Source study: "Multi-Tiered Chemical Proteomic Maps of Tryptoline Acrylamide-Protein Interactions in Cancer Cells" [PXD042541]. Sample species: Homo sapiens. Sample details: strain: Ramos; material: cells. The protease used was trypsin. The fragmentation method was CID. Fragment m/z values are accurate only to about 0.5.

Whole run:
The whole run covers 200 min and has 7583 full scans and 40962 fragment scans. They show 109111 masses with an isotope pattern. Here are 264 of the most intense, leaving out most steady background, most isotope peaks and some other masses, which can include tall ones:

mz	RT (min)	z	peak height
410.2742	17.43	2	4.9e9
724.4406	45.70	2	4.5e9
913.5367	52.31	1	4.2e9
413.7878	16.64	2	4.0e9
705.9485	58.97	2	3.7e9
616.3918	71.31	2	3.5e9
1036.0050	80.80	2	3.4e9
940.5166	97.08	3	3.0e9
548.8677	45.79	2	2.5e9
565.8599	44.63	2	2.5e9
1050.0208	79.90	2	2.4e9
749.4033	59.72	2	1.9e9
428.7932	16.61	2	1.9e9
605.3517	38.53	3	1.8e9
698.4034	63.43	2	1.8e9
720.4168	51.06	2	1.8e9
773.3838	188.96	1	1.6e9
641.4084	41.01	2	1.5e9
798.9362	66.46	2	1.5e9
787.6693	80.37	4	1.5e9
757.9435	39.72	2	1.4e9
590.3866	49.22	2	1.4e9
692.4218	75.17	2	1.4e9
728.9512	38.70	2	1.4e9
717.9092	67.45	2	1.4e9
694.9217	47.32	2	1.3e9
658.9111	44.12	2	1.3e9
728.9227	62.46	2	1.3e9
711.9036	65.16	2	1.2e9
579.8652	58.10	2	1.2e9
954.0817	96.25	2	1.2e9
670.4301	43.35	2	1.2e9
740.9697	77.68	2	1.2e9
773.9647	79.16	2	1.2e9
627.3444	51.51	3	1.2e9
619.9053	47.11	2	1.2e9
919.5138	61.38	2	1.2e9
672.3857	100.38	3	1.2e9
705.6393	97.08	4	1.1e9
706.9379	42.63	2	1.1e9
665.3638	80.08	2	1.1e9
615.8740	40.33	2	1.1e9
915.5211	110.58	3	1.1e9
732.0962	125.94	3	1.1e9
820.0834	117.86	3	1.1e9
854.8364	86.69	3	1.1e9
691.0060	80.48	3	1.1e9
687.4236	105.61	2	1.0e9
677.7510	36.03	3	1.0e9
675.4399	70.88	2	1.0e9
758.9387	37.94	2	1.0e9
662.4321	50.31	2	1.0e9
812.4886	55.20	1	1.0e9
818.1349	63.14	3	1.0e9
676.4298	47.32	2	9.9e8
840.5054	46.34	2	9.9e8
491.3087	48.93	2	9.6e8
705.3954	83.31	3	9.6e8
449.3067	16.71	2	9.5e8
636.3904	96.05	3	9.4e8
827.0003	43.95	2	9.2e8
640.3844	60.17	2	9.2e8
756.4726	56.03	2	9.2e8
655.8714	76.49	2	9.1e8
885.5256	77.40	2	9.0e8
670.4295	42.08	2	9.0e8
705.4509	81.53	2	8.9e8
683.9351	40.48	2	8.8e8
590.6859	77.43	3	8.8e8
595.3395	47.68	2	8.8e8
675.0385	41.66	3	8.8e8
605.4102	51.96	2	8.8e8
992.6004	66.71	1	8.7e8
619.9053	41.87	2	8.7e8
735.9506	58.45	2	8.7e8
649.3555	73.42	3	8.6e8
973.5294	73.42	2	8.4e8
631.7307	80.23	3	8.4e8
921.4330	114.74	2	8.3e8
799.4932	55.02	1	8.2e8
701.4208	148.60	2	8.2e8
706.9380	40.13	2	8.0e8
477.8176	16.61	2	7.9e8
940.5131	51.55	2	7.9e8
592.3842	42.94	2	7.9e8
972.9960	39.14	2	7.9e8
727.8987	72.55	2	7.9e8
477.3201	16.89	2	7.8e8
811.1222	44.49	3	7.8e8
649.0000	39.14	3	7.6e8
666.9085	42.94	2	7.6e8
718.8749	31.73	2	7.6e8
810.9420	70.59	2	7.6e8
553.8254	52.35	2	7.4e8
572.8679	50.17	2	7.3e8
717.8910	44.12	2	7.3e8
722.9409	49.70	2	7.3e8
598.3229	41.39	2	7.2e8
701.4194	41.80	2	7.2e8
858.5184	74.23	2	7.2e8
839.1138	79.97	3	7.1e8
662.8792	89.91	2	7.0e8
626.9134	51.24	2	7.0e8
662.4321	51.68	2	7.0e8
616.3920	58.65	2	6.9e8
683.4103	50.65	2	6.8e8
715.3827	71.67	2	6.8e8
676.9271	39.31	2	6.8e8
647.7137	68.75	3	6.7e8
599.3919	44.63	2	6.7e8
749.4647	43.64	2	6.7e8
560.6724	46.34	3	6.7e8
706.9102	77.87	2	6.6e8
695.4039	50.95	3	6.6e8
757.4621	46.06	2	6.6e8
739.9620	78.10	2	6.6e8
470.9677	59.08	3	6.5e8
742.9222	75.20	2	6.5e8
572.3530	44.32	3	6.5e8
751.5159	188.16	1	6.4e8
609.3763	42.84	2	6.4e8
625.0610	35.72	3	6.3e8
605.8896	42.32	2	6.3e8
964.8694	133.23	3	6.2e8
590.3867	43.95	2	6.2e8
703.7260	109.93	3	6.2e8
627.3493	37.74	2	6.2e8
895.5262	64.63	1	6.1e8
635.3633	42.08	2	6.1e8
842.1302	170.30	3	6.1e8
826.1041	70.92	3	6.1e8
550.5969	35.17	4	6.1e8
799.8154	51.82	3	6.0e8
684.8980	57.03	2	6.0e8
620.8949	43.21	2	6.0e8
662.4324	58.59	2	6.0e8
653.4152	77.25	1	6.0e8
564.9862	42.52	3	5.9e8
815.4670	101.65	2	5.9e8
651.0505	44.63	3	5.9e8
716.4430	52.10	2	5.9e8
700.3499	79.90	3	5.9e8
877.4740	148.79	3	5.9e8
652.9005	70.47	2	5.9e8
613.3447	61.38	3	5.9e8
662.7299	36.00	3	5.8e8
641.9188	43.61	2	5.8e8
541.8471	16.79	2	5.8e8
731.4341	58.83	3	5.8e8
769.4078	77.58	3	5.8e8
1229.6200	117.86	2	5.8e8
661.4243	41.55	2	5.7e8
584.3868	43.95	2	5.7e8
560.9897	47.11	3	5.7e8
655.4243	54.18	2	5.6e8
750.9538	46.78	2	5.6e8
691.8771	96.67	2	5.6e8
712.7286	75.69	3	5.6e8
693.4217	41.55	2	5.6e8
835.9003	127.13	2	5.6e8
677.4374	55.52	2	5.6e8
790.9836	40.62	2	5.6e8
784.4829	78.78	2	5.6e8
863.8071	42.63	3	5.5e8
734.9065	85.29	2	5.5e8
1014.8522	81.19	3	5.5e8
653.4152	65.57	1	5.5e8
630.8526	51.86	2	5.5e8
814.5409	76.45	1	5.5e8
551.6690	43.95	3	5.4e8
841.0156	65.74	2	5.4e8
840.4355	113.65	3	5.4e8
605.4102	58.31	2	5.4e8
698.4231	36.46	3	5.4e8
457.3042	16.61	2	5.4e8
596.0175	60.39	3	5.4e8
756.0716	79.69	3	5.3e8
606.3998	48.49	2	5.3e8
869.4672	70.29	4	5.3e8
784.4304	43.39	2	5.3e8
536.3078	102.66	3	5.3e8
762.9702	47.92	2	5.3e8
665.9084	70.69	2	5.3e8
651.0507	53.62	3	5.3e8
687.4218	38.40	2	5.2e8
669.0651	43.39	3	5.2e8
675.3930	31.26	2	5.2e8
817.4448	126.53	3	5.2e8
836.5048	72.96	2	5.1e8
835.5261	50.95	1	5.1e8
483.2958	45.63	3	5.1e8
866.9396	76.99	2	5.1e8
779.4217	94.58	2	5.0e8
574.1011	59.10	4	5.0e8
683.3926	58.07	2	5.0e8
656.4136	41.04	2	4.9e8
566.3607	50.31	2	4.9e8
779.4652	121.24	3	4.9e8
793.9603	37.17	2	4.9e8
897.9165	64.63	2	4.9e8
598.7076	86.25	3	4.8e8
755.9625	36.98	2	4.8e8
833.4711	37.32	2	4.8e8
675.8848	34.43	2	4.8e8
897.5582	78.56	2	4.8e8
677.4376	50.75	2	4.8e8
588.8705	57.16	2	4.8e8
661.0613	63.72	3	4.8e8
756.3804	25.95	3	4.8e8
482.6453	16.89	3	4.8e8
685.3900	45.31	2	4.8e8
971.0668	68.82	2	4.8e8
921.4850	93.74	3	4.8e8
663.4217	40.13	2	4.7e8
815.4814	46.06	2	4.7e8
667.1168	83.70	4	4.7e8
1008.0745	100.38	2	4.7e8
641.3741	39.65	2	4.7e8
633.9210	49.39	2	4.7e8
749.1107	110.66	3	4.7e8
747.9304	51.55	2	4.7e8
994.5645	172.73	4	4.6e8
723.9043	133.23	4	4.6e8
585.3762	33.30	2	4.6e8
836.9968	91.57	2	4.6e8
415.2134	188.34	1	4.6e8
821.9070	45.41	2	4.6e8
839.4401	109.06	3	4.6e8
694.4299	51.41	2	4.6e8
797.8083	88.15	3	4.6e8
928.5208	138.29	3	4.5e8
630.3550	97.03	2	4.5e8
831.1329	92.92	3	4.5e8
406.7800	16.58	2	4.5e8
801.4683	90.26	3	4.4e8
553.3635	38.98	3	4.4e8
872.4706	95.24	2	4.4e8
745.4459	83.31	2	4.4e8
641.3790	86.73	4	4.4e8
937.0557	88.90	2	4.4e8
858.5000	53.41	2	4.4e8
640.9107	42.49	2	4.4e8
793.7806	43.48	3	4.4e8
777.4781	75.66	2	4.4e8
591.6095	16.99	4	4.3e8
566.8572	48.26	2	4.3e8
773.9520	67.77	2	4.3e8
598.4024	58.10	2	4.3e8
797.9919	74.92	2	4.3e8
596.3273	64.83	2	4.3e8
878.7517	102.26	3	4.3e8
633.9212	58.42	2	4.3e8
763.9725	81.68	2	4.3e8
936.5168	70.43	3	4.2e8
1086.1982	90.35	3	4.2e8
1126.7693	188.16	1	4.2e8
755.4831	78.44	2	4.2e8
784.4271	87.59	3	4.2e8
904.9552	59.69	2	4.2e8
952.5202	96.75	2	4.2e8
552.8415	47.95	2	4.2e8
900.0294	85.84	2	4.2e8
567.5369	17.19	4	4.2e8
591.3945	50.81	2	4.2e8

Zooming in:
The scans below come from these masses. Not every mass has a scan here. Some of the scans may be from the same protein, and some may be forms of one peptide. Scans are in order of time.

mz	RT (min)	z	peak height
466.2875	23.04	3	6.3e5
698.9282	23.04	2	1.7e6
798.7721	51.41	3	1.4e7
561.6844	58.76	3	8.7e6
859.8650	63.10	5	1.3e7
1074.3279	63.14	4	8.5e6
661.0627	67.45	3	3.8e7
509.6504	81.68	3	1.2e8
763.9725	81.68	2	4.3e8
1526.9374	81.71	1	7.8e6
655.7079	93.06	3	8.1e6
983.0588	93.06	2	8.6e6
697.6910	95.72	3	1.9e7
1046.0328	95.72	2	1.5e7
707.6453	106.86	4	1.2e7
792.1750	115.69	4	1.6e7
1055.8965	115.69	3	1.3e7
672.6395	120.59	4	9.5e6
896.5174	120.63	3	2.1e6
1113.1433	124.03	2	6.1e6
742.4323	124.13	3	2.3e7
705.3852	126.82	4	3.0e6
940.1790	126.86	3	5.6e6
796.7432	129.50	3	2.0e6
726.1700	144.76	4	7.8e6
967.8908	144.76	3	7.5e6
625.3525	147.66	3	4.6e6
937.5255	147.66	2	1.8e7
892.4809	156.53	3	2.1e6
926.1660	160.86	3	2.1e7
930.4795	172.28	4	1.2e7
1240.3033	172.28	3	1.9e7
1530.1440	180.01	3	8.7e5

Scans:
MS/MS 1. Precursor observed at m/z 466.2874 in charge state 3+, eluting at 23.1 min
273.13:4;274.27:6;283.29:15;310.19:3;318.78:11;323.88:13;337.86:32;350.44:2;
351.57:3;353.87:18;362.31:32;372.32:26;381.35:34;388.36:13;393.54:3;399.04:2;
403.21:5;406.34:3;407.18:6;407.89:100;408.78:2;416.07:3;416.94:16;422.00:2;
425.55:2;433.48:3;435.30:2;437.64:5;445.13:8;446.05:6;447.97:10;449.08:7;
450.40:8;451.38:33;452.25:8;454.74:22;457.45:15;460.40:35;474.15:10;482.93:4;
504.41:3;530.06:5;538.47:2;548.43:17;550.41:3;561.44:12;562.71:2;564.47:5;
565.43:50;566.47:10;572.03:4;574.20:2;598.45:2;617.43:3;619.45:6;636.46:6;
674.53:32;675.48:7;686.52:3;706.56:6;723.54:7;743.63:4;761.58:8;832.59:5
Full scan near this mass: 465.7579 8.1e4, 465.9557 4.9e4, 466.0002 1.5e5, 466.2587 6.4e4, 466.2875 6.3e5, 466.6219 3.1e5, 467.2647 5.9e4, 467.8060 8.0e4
Sequence: (+304.21)-AQGISANK(+304.21)
Reliability: almost certain
Matched peaks:
283.29	y2^2
318.78	y3^2
337.86	b4^2
362.31	y4^2
372.32	b5-18^2
381.35	b5^2
407.89	b6-18^2
416.94	b6^2
451.38	y1
452.25	y1 13C
460.40	precursor-18^3
474.15	b7^2
504.41	b2
548.43	y2-17
561.44	b3
565.43	y2
566.47	y2 13C
636.46	y3
674.53	b4
675.48	b4 13C
723.54	y4
761.58	b5
832.59	b6

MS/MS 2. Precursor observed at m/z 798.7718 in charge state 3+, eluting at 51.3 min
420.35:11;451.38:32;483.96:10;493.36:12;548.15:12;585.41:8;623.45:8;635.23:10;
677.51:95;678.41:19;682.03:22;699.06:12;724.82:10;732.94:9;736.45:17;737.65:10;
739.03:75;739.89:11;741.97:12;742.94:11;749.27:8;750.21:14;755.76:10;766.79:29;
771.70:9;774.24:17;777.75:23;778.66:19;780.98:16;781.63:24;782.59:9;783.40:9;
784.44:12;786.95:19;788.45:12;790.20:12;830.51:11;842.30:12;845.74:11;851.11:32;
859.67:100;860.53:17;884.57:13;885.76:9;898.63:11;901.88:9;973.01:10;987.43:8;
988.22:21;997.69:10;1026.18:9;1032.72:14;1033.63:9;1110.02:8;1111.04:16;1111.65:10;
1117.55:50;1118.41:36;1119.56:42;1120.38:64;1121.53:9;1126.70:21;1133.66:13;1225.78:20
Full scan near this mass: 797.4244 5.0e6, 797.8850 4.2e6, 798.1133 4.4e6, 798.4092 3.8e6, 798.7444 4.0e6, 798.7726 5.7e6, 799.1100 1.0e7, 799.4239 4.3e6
Sequence: (+304.21)-NSTFGSVEVHNLQPEK(+304.21)
Reliability: highly likely
Matched peaks:
451.38	y1
585.41	y7^2
635.23	y8^2
677.51	y3
678.41	y3 13C
682.03	b10^2
736.45	b4-18
737.65	b4-18 13C
739.03	b11^2
749.27	y10^2
859.67	b13^2
898.63	b6
997.69	b7
1032.72	y6
1033.63	y6 13C
1126.70	b8
1225.78	b9

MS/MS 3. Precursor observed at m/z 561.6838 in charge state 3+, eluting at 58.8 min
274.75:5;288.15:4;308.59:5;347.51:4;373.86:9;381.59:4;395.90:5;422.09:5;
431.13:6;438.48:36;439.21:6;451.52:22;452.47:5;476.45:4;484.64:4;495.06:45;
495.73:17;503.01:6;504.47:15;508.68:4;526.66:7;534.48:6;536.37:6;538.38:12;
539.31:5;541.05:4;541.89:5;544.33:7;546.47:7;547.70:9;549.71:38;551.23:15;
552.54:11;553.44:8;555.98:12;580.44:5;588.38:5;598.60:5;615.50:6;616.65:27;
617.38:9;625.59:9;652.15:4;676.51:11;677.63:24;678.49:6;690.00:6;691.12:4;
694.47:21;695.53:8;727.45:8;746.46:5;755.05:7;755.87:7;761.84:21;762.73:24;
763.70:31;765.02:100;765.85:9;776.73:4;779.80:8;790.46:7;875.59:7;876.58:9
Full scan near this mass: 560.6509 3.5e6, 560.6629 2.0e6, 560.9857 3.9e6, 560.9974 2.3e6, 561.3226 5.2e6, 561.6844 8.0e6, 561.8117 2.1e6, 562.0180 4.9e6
Sequence: (+304.21)-ELESIISK(+304.21)R
Reliability: highly likely
Matched peaks:
495.06	b6^2
504.47	y6^2
555.98	precursor-18^3
616.65	y8-18^2
625.59	y8^2
676.51	b3
694.47	y3
695.53	y3 13C
763.70	b4
876.58	b5

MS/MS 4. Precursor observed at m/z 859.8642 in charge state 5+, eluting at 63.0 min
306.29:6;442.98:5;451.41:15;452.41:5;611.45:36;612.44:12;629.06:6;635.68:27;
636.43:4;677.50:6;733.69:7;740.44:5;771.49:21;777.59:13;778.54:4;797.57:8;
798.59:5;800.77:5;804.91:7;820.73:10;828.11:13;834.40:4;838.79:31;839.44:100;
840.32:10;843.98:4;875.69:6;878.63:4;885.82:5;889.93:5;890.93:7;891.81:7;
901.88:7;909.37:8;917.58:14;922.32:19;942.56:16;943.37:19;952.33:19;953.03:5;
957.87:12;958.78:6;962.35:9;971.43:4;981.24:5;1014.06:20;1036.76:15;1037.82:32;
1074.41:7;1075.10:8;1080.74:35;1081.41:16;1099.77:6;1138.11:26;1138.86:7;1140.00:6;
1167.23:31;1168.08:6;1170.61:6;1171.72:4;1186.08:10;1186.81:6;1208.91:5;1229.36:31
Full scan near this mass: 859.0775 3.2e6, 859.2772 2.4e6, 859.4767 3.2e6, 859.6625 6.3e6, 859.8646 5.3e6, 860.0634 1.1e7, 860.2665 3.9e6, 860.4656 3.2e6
Sequence: (+304.21)-DTTQSK(+304.21)PVSSPFPTK(+304.21)PLEGQAEGDSGEC(+57.02)K(+304.21) isolated at M+1
Reliability: almost certain
Matched peaks:
306.29	y2^2
451.41	y1
452.41	y1 13C
611.45	y2
612.44	y2 13C
635.68	b6^2
740.44	y3
797.57	y4
798.59	y4 13C
820.73	b10^2
838.79	b15^3
890.93	y14^2
942.56	b12^2
1080.74	b22^3

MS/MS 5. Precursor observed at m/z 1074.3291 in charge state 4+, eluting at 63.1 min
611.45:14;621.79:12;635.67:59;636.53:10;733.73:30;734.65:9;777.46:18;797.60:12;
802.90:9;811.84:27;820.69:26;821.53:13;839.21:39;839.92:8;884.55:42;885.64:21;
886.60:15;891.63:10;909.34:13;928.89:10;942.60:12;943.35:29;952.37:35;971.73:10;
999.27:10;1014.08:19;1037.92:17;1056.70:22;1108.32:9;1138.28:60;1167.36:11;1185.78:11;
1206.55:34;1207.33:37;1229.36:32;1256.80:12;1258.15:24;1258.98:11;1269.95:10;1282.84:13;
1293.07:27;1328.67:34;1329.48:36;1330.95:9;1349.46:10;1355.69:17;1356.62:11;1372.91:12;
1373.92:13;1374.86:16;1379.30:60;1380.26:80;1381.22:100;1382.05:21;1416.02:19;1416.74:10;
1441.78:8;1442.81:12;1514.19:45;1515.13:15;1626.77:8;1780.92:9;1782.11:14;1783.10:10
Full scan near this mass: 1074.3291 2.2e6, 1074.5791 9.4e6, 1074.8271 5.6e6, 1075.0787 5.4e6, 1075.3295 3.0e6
Sequence: (+304.21)-DTTQSK(+304.21)PVSSPFPTK(+304.21)PLEGQAEGDSGEC(+57.02)K(+304.21)
Reliability: almost certain
Matched peaks:
611.45	y2
635.67	b6^2
733.73	b8^2
797.60	y4
820.69	b10^2
839.21	b15^3
884.55	y5
885.64	y5 13C
942.60	b12^2
952.37	b18^3
999.27	y6
1056.70	y7
1185.78	y8 or b26^3
1206.55	y17^2
1256.80	y9
1258.15	b15^2
1328.67	y19^2
1441.78	y11
1780.92	y14

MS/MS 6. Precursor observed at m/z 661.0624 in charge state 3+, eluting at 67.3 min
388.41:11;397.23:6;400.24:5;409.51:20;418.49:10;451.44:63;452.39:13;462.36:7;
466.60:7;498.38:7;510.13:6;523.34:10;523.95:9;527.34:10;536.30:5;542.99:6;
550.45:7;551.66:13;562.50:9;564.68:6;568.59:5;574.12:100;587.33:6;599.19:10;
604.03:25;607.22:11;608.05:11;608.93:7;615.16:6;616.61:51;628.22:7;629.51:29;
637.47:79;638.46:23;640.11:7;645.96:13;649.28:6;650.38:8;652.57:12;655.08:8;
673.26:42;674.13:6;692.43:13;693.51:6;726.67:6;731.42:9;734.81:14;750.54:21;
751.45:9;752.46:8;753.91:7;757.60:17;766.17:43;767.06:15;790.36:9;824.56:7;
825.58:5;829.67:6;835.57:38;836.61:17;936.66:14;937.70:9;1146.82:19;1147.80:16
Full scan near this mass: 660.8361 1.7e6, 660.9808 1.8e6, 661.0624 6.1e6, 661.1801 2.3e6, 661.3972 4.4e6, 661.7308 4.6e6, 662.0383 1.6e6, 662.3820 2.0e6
Sequence: TATEK(+304.21)PLGELWK(+304.21)
Reliability: almost certain
Matched peaks:
418.49	b5^2
451.44	y1
452.39	y1 13C
523.34	b7^2
527.34	y8^3
542.99	b8-18^2
574.12	y7^2
604.03	y10^3
616.61	b9^2
637.47	y2
638.46	y2 13C
673.26	b10^2
750.54	y3
751.45	y3 13C
766.17	b11^2
790.36	y8^2
835.57	b5
836.61	b5 13C
936.66	y5
937.70	y5 13C
1146.82	y7
1147.80	y7 13C

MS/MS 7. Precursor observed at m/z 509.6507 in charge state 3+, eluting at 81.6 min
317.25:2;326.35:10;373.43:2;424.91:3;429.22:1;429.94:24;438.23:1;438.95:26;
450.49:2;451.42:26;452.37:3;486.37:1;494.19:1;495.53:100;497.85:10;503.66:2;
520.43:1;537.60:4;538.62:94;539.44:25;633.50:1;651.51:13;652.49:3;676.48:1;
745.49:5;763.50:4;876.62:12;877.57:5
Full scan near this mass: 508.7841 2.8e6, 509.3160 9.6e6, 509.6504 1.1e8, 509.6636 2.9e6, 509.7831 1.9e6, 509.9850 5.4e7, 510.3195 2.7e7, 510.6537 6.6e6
Against scan 3, the neutral mass is about 156.10 Da lighter. Recurring here: scan 3's b3, b4, b5 and b6^2.
Sequence: (+304.21)-ELESIISK(+304.21)
Reliability: almost certain
Matched peaks:
326.35	y3^2
373.43	b4-18^2
429.94	b5-18^2
438.95	b5^2
451.42	y1
452.37	y1 13C
495.53	b6^2
651.51	y3
652.49	y3 13C
676.48	b3
745.49	b4-18
763.50	b4
876.62	b5
877.57	b5 13C

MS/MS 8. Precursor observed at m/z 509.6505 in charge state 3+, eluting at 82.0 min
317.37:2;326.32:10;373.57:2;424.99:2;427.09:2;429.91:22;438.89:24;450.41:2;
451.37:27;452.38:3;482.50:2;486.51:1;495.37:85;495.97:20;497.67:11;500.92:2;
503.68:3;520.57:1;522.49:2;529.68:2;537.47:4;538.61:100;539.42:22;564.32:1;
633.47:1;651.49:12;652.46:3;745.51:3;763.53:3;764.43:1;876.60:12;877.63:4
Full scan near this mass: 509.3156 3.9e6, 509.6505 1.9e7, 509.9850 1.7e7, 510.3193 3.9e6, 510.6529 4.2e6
Same precursor as scan 7 and at about the same time. Recurring here: scan 7's b4, b5, b5^2, b6^2, y1, y3 and y3^2.
Sequence: (+304.21)-ELESIISK(+304.21)
Reliability: almost certain
Matched peaks:
326.32	y3^2
429.91	b5-18^2
438.89	b5^2
451.37	y1
452.38	y1 13C
495.37	b6^2
651.49	y3
652.46	y3 13C
745.51	b4-18
763.53	b4
764.43	b4 13C
876.60	b5
877.63	b5 13C

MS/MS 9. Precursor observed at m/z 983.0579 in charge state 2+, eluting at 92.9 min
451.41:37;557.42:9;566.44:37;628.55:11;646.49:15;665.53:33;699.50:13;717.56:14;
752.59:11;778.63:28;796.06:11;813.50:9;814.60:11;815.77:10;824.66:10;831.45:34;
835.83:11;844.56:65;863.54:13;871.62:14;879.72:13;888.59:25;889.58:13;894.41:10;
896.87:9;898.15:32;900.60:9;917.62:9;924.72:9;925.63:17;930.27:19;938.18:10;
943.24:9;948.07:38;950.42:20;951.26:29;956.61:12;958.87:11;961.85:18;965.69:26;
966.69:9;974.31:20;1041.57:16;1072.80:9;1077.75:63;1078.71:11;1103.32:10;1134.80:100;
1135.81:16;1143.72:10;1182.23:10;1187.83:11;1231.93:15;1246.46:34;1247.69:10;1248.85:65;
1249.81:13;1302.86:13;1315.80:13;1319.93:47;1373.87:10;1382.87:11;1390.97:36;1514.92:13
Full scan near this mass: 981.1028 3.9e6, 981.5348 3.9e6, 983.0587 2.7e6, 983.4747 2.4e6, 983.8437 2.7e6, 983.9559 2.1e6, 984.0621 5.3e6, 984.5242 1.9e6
Sequence: VAFGSLAANGPTTLVDK(+304.21)
Reliability: almost certain
Matched peaks:
451.41	y1
557.42	b6-18
566.44	y2
628.55	b7-18
646.49	b7
665.53	y3
699.50	b8-18
717.56	b8
752.59	y12^2
778.63	y4
796.06	y13^2
813.50	b9-18
814.60	b9-17
824.66	y14^2
831.45	b9
871.62	b10-17
879.72	y5
888.59	b10
889.58	b10 13C
898.15	y15^2
974.31	precursor-18^2
1077.75	y7
1078.71	y7 13C
1134.80	y8
1135.81	y8 13C
1187.83	b13
1248.85	y9
1249.81	y9 13C
1302.86	y10-17
1319.93	y10
1373.87	y11-17
1382.87	b15-17
1390.97	y11
1514.92	b16

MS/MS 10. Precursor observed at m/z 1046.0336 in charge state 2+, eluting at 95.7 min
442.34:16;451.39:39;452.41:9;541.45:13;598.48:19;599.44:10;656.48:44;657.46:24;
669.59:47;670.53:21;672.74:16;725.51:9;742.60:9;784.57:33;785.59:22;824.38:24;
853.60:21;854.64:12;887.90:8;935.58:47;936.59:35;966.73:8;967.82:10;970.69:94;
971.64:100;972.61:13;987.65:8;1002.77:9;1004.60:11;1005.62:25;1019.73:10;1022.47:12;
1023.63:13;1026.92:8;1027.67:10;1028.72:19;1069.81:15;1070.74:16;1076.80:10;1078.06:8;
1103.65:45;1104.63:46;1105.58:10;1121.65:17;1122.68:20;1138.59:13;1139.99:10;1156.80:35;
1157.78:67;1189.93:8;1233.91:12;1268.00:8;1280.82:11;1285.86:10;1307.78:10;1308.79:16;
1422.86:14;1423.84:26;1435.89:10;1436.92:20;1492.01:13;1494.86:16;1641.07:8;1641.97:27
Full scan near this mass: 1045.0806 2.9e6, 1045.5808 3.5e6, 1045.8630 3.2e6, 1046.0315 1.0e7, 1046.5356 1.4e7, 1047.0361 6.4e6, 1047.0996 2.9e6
Sequence: (+304.21)-HVDC(+47.98)QSVWDAFK(+304.21)
Reliability: highly likely
Matched peaks:
442.34	b1
451.39	y1
452.41	y1 13C
541.45	b2
598.48	y2
599.44	y2 13C
656.48	b3
657.46	b3 13C
669.59	y3
670.53	y3 13C
784.57	y4
935.58	b5
936.59	b5 13C
970.69	y5
1004.60	b6-18
1005.62	b6-17
1022.47	b6
1069.81	y6
1103.65	b7-18
1104.63	b7-17
1105.58	b7-17 13C
1121.65	b7
1156.80	y7
1307.78	b8
1422.86	b9
1435.89	y9

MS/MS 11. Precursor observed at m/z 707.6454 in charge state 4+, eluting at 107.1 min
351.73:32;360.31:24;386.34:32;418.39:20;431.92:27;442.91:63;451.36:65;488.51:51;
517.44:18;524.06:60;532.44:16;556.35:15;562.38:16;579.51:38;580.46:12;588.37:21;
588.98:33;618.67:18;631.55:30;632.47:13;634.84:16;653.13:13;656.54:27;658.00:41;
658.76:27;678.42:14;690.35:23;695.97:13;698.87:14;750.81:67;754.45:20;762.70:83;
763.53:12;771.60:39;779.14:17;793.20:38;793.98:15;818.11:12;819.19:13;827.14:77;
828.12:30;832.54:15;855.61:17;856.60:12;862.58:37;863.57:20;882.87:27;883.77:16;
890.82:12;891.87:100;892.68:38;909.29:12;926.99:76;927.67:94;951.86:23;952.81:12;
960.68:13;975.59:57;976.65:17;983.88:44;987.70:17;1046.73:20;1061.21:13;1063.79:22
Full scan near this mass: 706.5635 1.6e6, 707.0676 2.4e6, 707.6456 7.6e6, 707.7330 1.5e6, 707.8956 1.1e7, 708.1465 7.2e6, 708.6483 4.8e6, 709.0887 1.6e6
Sequence: (+304.21)-LVNAC(+57.02)LAEELPHIHAFEQK(+304.21)
Reliability: almost certain
Matched peaks:
418.39	b1
451.36	y1
517.44	b2
532.44	y6^2
579.51	y2
580.46	y2 13C
618.67	y13^3
631.55	b3
632.47	b3 13C
653.13	b9^2
750.81	b17^3
762.70	y10^2
855.61	y4
862.58	b5
863.57	b5 13C
891.87	y12^2
926.99	y13^2
951.86	b14^2
975.59	b6
976.65	b6 13C
983.88	y14^2
1046.73	b7
1063.79	y6 or y15^2

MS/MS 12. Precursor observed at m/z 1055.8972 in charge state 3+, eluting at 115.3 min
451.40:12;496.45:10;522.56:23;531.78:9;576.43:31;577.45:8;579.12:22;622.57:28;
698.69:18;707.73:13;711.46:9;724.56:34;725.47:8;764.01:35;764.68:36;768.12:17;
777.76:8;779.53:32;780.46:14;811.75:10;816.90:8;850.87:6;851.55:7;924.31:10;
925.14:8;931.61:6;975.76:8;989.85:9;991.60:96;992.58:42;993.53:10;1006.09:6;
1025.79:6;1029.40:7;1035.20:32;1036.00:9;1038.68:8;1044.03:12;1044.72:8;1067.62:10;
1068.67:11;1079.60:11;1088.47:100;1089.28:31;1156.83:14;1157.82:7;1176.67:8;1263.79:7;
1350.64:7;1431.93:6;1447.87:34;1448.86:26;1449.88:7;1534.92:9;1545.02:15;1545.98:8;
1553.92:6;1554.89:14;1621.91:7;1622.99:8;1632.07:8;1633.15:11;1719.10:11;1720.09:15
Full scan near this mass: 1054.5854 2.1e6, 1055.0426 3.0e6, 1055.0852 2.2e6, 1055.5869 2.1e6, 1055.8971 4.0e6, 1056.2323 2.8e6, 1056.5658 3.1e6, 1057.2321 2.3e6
Sequence: (+304.21)-SAIPEQIISSTLSSPSSNAPDPC(+57.02)AK(+304.21)
Reliability: almost certain
Matched peaks:
451.40	y1
496.45	y6^2
522.56	y2
576.43	b3
577.45	b3 13C
579.12	b8^2
622.57	b9^2
724.56	y11^2
764.01	b12-18^2
768.12	y12^2
779.53	y4
780.46	y4 13C
811.75	y13^2
991.60	y6
992.58	y6 13C
1025.79	b7-18
1044.72	y7-18
1088.47	b19^2
1156.83	b8
1157.82	b8 13C
1176.67	y8
1263.79	y9
1350.64	y10
1431.93	b11
1447.87	y11
1448.86	y11 13C
1534.92	y12
1545.02	b12
1545.98	b12 13C
1621.91	y13
1622.99	y13 13C
1632.07	b13
1719.10	b14
1720.09	b14 13C

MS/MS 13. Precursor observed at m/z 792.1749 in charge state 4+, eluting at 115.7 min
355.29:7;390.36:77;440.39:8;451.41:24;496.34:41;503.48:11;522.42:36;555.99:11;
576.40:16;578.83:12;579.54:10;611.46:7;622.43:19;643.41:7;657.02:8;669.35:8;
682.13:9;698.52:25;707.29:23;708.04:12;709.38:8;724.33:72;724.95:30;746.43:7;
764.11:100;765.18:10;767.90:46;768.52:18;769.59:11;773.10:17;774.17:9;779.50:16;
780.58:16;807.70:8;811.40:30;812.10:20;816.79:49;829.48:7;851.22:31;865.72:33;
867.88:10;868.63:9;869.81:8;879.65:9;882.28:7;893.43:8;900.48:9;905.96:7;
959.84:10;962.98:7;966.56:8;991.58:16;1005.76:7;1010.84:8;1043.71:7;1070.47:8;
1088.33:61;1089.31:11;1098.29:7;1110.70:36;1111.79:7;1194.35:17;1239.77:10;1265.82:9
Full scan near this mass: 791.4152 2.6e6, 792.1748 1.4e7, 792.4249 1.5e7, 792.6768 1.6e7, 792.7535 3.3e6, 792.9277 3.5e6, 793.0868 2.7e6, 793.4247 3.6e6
The same neutral mass as scan 12, at another charge and at about the same time. Shared peaks include scan 12's y1, y2, y4, y6, y6^2, y11^2, y12^2 and y13^2.
Sequence: (+304.21)-SAIPEQIISSTLSSPSSNAPDPC(+57.02)AK(+304.21)
Reliability: almost certain
Matched peaks:
390.36	y4^2
451.41	y1
496.34	y6^2
522.42	y2
576.40	b3
622.43	b9^2
724.33	y11^2
764.11	b12-18^2
767.90	y12^2
773.10	b12^2
779.50	y4
807.70	b13-18^2
811.40	y13^2
816.79	b13^2
851.22	b14-18^2
867.88	y14^2
991.58	y6
1005.76	y17^2
1043.71	b7
1088.33	b19^2
1194.35	b21^2

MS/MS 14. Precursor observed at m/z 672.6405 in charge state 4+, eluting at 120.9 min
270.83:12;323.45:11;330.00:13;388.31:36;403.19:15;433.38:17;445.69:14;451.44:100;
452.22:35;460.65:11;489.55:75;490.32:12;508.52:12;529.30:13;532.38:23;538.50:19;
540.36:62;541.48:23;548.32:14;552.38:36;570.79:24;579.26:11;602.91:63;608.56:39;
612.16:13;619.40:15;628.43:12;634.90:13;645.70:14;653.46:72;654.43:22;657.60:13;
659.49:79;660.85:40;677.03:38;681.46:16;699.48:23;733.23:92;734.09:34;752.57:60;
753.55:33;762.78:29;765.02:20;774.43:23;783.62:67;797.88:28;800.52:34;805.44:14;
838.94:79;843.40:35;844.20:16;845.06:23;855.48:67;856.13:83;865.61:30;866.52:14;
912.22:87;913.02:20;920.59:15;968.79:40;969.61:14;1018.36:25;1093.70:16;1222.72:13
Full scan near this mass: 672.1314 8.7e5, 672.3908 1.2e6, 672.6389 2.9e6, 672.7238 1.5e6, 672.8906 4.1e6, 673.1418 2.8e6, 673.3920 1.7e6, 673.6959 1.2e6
Sequence: (+304.21)-LNSGEDK(+304.21)IEDILVLHLDR
Reliability: almost certain
Matched peaks:
270.83	y4^2
403.19	y3
433.38	y7^2
532.38	b2
538.50	y9-18^2
540.36	y4
541.48	y4 13C
612.16	y10^2
619.40	b3
653.46	y5
654.43	y5 13C
677.03	b7^2
752.57	y6
753.55	y6 13C
762.78	b15^3
797.88	b9^2
800.52	b16^3
805.44	b5
838.94	b17^3
855.48	b10^2
865.61	y7
866.52	y7 13C
912.22	b11^2
920.59	b6
968.79	b12^2
1018.36	b13^2
1093.70	y9
1222.72	y10

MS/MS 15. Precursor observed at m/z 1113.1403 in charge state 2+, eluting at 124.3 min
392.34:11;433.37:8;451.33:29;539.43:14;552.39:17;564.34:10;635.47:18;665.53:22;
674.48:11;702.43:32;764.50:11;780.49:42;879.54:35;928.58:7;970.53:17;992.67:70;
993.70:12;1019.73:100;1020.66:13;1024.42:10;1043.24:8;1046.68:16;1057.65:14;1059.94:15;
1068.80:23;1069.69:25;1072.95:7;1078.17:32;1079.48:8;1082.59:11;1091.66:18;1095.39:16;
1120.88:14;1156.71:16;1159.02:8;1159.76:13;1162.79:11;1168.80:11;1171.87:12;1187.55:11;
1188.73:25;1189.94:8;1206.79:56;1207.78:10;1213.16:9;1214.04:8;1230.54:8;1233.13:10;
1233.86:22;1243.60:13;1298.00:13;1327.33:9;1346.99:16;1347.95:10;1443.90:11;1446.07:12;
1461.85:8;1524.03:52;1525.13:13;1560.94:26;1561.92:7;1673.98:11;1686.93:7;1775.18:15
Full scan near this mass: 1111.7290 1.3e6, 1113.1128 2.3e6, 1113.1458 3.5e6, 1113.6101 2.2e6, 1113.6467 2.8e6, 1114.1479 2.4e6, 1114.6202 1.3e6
Sequence: (+304.21)-QMTDVLLTPATDALK(+304.21)
Reliability: almost certain
Matched peaks:
451.33	y1
564.34	b2
635.47	y3
665.53	b3
780.49	b4
879.54	b5
992.67	b6
993.70	b6 13C
1019.73	y7
1020.66	y7 13C
1120.88	y8
1188.73	b8-18
1206.79	b8
1207.78	b8 13C
1233.86	y9
1346.99	y10
1347.95	y10 13C
1446.07	y11
1560.94	y12
1561.92	y12 13C
1775.18	b14 or y14-18

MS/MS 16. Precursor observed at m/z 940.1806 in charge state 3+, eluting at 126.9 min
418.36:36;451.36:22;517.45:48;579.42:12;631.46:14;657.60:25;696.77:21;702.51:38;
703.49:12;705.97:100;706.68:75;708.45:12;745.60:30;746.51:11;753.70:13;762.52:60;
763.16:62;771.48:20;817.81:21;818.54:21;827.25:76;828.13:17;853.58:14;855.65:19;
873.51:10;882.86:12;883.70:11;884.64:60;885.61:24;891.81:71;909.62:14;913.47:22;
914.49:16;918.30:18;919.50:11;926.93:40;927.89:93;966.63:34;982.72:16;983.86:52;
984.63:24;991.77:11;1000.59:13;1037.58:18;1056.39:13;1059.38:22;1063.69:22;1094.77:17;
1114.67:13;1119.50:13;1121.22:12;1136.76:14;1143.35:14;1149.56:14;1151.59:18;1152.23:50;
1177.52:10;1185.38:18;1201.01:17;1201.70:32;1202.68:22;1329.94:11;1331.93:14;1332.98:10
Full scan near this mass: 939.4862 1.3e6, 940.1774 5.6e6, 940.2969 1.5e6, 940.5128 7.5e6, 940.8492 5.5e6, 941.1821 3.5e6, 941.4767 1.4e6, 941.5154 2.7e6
Against scan 11, this peptide measures about 9.03 Da lighter. Recurring here: that scan's b3, y1, y2, y4, y10^2, y12^2, y13^2 and y14^2. Moved by the same mass: scan 11's b5 to 853.58, b6 to 966.63, b7 to 1037.58.
Sequence: (+304.21)-LVNAC(+47.98)LAEELPHIHAFEQK(+304.21)
Reliability: highly likely
Matched peaks:
418.36	b1
451.36	y1
517.45	b2
579.42	y2
631.46	b3
657.60	y8^2
702.51	b4
703.49	b4 13C
705.97	y9^2
708.45	y3
753.70	b11^2 or y10-18^2
762.52	y10^2
827.25	y11^2
853.58	b5
855.65	y4
891.81	y12^2
909.62	y5-17
926.93	y13^2
966.63	b6
982.72	b15^2
983.86	y14^2
1037.58	b7
1056.39	b16^2
1059.38	y15^2
1063.69	y6
1094.77	y16^2
1151.59	y17^2

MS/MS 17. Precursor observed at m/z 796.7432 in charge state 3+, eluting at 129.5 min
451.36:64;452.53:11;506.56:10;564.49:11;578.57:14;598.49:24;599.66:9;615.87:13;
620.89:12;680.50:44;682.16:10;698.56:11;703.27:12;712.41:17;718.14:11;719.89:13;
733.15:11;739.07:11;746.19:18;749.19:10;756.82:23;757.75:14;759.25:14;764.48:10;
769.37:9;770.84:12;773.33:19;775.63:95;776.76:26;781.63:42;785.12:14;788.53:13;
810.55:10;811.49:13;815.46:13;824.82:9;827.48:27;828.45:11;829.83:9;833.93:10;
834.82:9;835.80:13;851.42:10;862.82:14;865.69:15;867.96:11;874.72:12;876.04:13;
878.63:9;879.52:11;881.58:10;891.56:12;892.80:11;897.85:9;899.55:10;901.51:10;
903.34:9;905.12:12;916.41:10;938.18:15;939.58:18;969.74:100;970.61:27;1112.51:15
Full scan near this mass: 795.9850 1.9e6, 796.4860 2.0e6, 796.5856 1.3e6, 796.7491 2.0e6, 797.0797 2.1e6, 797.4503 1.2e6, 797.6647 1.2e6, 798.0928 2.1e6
Sequence: (+304.21)-EYTLQSFGEMADNFK(+304.21)
Reliability: almost certain
Matched peaks:
451.36	y1
452.53	y1 13C
598.49	y2
599.66	y2 13C
615.87	b8^2
680.50	b9^2
682.16	y9^2
712.41	y3
746.19	b10^2
781.63	b11^2
811.49	b4
827.48	y4
828.45	y4 13C
939.58	b5
969.74	b14^2

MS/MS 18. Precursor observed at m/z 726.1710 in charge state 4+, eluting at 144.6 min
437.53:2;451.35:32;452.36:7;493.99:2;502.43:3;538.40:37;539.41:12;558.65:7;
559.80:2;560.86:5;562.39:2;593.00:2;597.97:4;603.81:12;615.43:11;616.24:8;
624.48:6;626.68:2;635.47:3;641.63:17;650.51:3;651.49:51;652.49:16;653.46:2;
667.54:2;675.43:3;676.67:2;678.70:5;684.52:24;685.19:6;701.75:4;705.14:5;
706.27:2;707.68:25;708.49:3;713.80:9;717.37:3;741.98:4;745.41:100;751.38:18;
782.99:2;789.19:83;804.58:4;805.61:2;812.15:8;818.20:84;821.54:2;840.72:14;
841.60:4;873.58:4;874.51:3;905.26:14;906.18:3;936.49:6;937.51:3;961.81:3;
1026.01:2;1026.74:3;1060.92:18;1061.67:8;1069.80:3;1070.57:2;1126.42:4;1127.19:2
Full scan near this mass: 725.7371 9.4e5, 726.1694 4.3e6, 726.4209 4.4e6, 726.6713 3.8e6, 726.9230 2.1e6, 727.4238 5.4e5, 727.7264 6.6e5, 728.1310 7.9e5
Sequence: (+304.21)-DLC(+57.02)QDPTIK(+304.21)ELESIISK(+304.21)
Reliability: almost certain
Matched peaks:
451.35	y1
452.36	y1 13C
538.40	y2
539.41	y2 13C
615.43	b8-18^2
651.49	y3
652.49	y3 13C
675.43	b3-18
821.54	b4
840.72	b9^2
905.26	b10^2
936.49	b5
937.51	b5 13C
1069.80	b13^2

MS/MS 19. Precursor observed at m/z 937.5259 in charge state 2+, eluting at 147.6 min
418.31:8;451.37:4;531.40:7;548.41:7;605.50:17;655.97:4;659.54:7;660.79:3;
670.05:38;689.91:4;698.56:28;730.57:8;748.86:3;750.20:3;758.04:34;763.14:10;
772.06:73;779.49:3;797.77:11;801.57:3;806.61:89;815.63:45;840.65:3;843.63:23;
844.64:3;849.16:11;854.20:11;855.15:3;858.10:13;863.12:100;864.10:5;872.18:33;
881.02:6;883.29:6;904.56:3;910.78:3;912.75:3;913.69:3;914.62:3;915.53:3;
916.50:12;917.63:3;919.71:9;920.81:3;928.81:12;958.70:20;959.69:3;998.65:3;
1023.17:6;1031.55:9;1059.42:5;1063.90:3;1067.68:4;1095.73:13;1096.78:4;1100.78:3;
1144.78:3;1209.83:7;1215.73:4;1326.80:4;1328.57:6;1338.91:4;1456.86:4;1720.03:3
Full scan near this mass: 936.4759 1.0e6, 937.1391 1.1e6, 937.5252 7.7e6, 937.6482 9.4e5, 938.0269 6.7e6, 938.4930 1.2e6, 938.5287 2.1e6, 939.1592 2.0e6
Sequence: (+304.21)-LIQAIDHNEGFSLI
Reliability: almost certain
Matched peaks:
418.31	b1
531.40	b2
548.41	b7^2
605.50	b8^2
659.54	b3
670.05	b9^2
698.56	b10^2
730.57	b4
763.14	b11-18^2
772.06	b11^2
779.49	y7
806.61	b12-18^2
815.63	b12^2 or a5
843.63	b5
844.64	b5 13C
863.12	b13-18^2
872.18	b13^2
916.50	y8
917.63	y8 13C
928.81	precursor-18^2
958.70	b6
959.69	b6 13C
1031.55	y9
1067.68	a7
1095.73	b7
1096.78	b7 13C
1144.78	y10
1209.83	b8
1215.73	y11
1338.91	b9
1456.86	y13

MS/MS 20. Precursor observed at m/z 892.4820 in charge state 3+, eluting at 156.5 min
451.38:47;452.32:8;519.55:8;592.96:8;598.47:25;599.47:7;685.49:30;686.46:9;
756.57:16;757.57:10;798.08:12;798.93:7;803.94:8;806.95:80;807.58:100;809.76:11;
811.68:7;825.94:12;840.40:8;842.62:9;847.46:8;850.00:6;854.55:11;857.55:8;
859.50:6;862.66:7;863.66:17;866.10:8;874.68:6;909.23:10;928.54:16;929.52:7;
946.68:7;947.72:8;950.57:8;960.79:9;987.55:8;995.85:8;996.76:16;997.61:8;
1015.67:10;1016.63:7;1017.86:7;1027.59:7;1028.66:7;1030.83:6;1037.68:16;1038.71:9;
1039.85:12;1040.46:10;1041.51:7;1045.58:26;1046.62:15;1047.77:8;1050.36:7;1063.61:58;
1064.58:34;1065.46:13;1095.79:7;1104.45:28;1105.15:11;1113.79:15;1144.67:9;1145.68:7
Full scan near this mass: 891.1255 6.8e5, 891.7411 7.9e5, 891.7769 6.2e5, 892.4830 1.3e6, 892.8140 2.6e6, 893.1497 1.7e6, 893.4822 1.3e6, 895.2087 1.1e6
Sequence: VTTFVSEDALPETTFPALASFK(+304.21)
Reliability: highly likely
Matched peaks:
451.38	y1
452.32	y1 13C
519.55	y7^2
592.96	y8^2
598.47	y2
599.47	y2 13C
685.49	y3
686.46	y3 13C
756.57	y4
757.57	y4 13C
806.95	y12^2
854.55	y13-18^2
859.50	b16-18^2
863.66	y13^2
950.57	b9
960.79	b18^2
1037.68	y7
1038.71	y7 13C
1039.85	b20^2
1045.58	b10-18
1046.62	b10-18 13C
1063.61	b10

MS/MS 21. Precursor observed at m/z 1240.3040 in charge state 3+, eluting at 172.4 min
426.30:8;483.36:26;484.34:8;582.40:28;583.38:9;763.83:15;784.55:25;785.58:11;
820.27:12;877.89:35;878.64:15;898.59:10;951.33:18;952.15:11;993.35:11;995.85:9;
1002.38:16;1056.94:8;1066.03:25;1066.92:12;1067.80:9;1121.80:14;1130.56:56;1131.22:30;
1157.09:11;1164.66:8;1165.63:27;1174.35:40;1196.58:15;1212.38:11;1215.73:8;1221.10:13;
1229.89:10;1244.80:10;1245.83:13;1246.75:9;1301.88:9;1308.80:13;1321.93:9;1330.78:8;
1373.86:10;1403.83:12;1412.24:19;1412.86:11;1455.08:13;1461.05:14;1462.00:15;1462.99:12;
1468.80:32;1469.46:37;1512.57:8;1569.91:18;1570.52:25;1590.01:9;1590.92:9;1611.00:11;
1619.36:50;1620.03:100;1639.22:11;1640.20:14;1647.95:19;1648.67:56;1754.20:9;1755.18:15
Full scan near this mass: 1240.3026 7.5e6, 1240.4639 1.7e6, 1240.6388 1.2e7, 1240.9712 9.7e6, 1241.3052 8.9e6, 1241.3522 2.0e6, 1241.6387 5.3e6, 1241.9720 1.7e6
Sequence: (+304.21)-ILHTLLASGEDALDFTQESEPSYISDVGPPGR
Reliability: highly likely
Matched peaks:
426.30	y4
483.36	y5
484.34	y5 13C
582.40	y6
583.38	y6 13C
763.83	b12^2
784.55	y8
785.58	y8 13C
820.27	b13^2
877.89	b14^2
951.33	b15^2
995.85	b6
1066.03	b17^2
1130.56	b18^2
1164.66	b19-18^2
1244.80	y12
1373.86	y13
1455.08	b11
1590.01	y15
1590.92	y15 13C
1754.20	b14

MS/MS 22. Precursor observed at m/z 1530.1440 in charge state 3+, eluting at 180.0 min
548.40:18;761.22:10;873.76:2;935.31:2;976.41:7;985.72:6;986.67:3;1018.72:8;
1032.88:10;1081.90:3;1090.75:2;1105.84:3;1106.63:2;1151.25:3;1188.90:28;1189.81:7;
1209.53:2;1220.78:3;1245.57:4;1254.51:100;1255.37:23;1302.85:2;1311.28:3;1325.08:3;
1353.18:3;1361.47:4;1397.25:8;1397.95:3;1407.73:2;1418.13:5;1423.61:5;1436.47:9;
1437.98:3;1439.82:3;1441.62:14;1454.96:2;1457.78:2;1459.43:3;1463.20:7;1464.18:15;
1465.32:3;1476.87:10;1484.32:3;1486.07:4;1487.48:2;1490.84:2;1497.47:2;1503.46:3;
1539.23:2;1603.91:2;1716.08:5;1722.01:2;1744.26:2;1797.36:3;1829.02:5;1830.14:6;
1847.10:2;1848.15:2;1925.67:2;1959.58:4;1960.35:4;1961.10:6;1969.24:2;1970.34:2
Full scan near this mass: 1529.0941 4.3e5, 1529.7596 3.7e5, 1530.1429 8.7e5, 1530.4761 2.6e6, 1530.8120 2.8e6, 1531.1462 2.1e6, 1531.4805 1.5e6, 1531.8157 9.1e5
Sequence: (+304.21)-EPILDLPLETISELTLMPVWTGDDGSQLDSPMEIPK(+304.21)
Reliability: highly likely
Matched peaks:
548.40	y2
761.22	b11-18^2
985.72	b6
986.67	b6 13C
1018.72	y6
1032.88	b16-18^2
1105.84	y7
1188.90	y19^2
1220.78	y8
1254.51	y20^2
1361.47	y22^2
1397.95	a10
1418.13	y23^2
1969.24	b15
1970.34	b15 13C

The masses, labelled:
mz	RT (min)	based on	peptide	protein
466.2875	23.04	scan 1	(+304.21)-AQGISANK(+304.21)	NUP93
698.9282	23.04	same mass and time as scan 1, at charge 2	(+304.21)-AQGISANK(+304.21)	NUP93
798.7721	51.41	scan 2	(+304.21)-NSTFGSVEVHNLQPEK(+304.21)	CD38
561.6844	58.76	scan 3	(+304.21)-ELESIISK(+304.21)R	CD38
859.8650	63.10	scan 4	(+304.21)-DTTQSK(+304.21)PVSSPFPTK(+304.21)PLEGQAEGDSGEC(+57.02)K(+304.21) isolated at M+1	NUP50
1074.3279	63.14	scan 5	(+304.21)-DTTQSK(+304.21)PVSSPFPTK(+304.21)PLEGQAEGDSGEC(+57.02)K(+304.21)	NUP50
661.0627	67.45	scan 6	TATEK(+304.21)PLGELWK(+304.21)	DTYMK
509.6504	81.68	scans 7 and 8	(+304.21)-ELESIISK(+304.21)	CD38
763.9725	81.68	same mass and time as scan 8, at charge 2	(+304.21)-ELESIISK(+304.21)	CD38
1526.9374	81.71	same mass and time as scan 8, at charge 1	(+304.21)-ELESIISK(+304.21)	CD38
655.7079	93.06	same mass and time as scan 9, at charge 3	VAFGSLAANGPTTLVDK(+304.21)	NUP50
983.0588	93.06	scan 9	VAFGSLAANGPTTLVDK(+304.21)	NUP50
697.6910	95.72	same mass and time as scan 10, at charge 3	(+304.21)-HVDC(+47.98)QSVWDAFK(+304.21)	CD38
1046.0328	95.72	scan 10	(+304.21)-HVDC(+47.98)QSVWDAFK(+304.21)	CD38
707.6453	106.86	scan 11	(+304.21)-LVNAC(+57.02)LAEELPHIHAFEQK(+304.21)	BOLA2
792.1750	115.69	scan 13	(+304.21)-SAIPEQIISSTLSSPSSNAPDPC(+57.02)AK(+304.21)	POM121C (or a close relative)
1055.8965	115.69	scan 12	(+304.21)-SAIPEQIISSTLSSPSSNAPDPC(+57.02)AK(+304.21)	POM121C (or a close relative)
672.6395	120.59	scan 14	(+304.21)-LNSGEDK(+304.21)IEDILVLHLDR	INPP5B (or a close relative)
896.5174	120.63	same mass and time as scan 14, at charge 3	(+304.21)-LNSGEDK(+304.21)IEDILVLHLDR	INPP5B (or a close relative)
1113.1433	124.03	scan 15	(+304.21)-QMTDVLLTPATDALK(+304.21)	NUP93
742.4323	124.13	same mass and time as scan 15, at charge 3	(+304.21)-QMTDVLLTPATDALK(+304.21)	NUP93
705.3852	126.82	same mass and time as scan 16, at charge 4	(+304.21)-LVNAC(+47.98)LAEELPHIHAFEQK(+304.21)	BOLA2
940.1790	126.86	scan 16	(+304.21)-LVNAC(+47.98)LAEELPHIHAFEQK(+304.21)	BOLA2
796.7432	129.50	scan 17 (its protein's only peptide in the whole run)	(+304.21)-EYTLQSFGEMADNFK(+304.21)	KDM5A (rests on one peptide)
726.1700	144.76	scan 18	(+304.21)-DLC(+57.02)QDPTIK(+304.21)ELESIISK(+304.21)	CD38
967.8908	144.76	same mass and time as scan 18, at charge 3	(+304.21)-DLC(+57.02)QDPTIK(+304.21)ELESIISK(+304.21)	CD38
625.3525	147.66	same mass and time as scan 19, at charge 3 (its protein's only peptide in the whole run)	(+304.21)-LIQAIDHNEGFSLI	HERC4 (rests on one peptide)
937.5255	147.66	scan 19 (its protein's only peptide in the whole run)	(+304.21)-LIQAIDHNEGFSLI	HERC4 (rests on one peptide)
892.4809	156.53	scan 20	VTTFVSEDALPETTFPALASFK(+304.21)	SYNRG
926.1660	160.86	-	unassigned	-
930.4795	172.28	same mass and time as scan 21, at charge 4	(+304.21)-ILHTLLASGEDALDFTQESEPSYISDVGPPGR	NUP93
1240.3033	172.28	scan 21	(+304.21)-ILHTLLASGEDALDFTQESEPSYISDVGPPGR	NUP93
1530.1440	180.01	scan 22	(+304.21)-EPILDLPLETISELTLMPVWTGDDGSQLDSPMEIPK(+304.21)	INPP5B

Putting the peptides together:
- Scans 1, 15 and 21: 3 peptides of Nuclear pore complex protein Nup93 (NUP93, Q8N1F7). These scans cover residues 144-175, 229-243 and 676-683 of its 819 residues.
- Scans 2, 3, 7, 8, 10 and 18: 5 peptides of ADP-ribosyl cyclase/cyclic ADP-ribose hydrolase 1 (CD38, P28907). These scans cover residues 79-90, 219-234 and 252-269 of its 300 residues.
- Scans 4, 5 and 9: 2 peptides of Nuclear pore complex protein Nup50 (NUP50, Q9UKX7). These scans cover residues 111-127 and 306-334 of its 468 residues.
- Scans 14 and 22: 2 peptides of Type II inositol 1,4,5-trisphosphate 5-phosphatase (INPP5B, P32019). These scans cover residues 750-767 and 796-831 of its 993 residues. 1 of the peptides could also come from a close relative.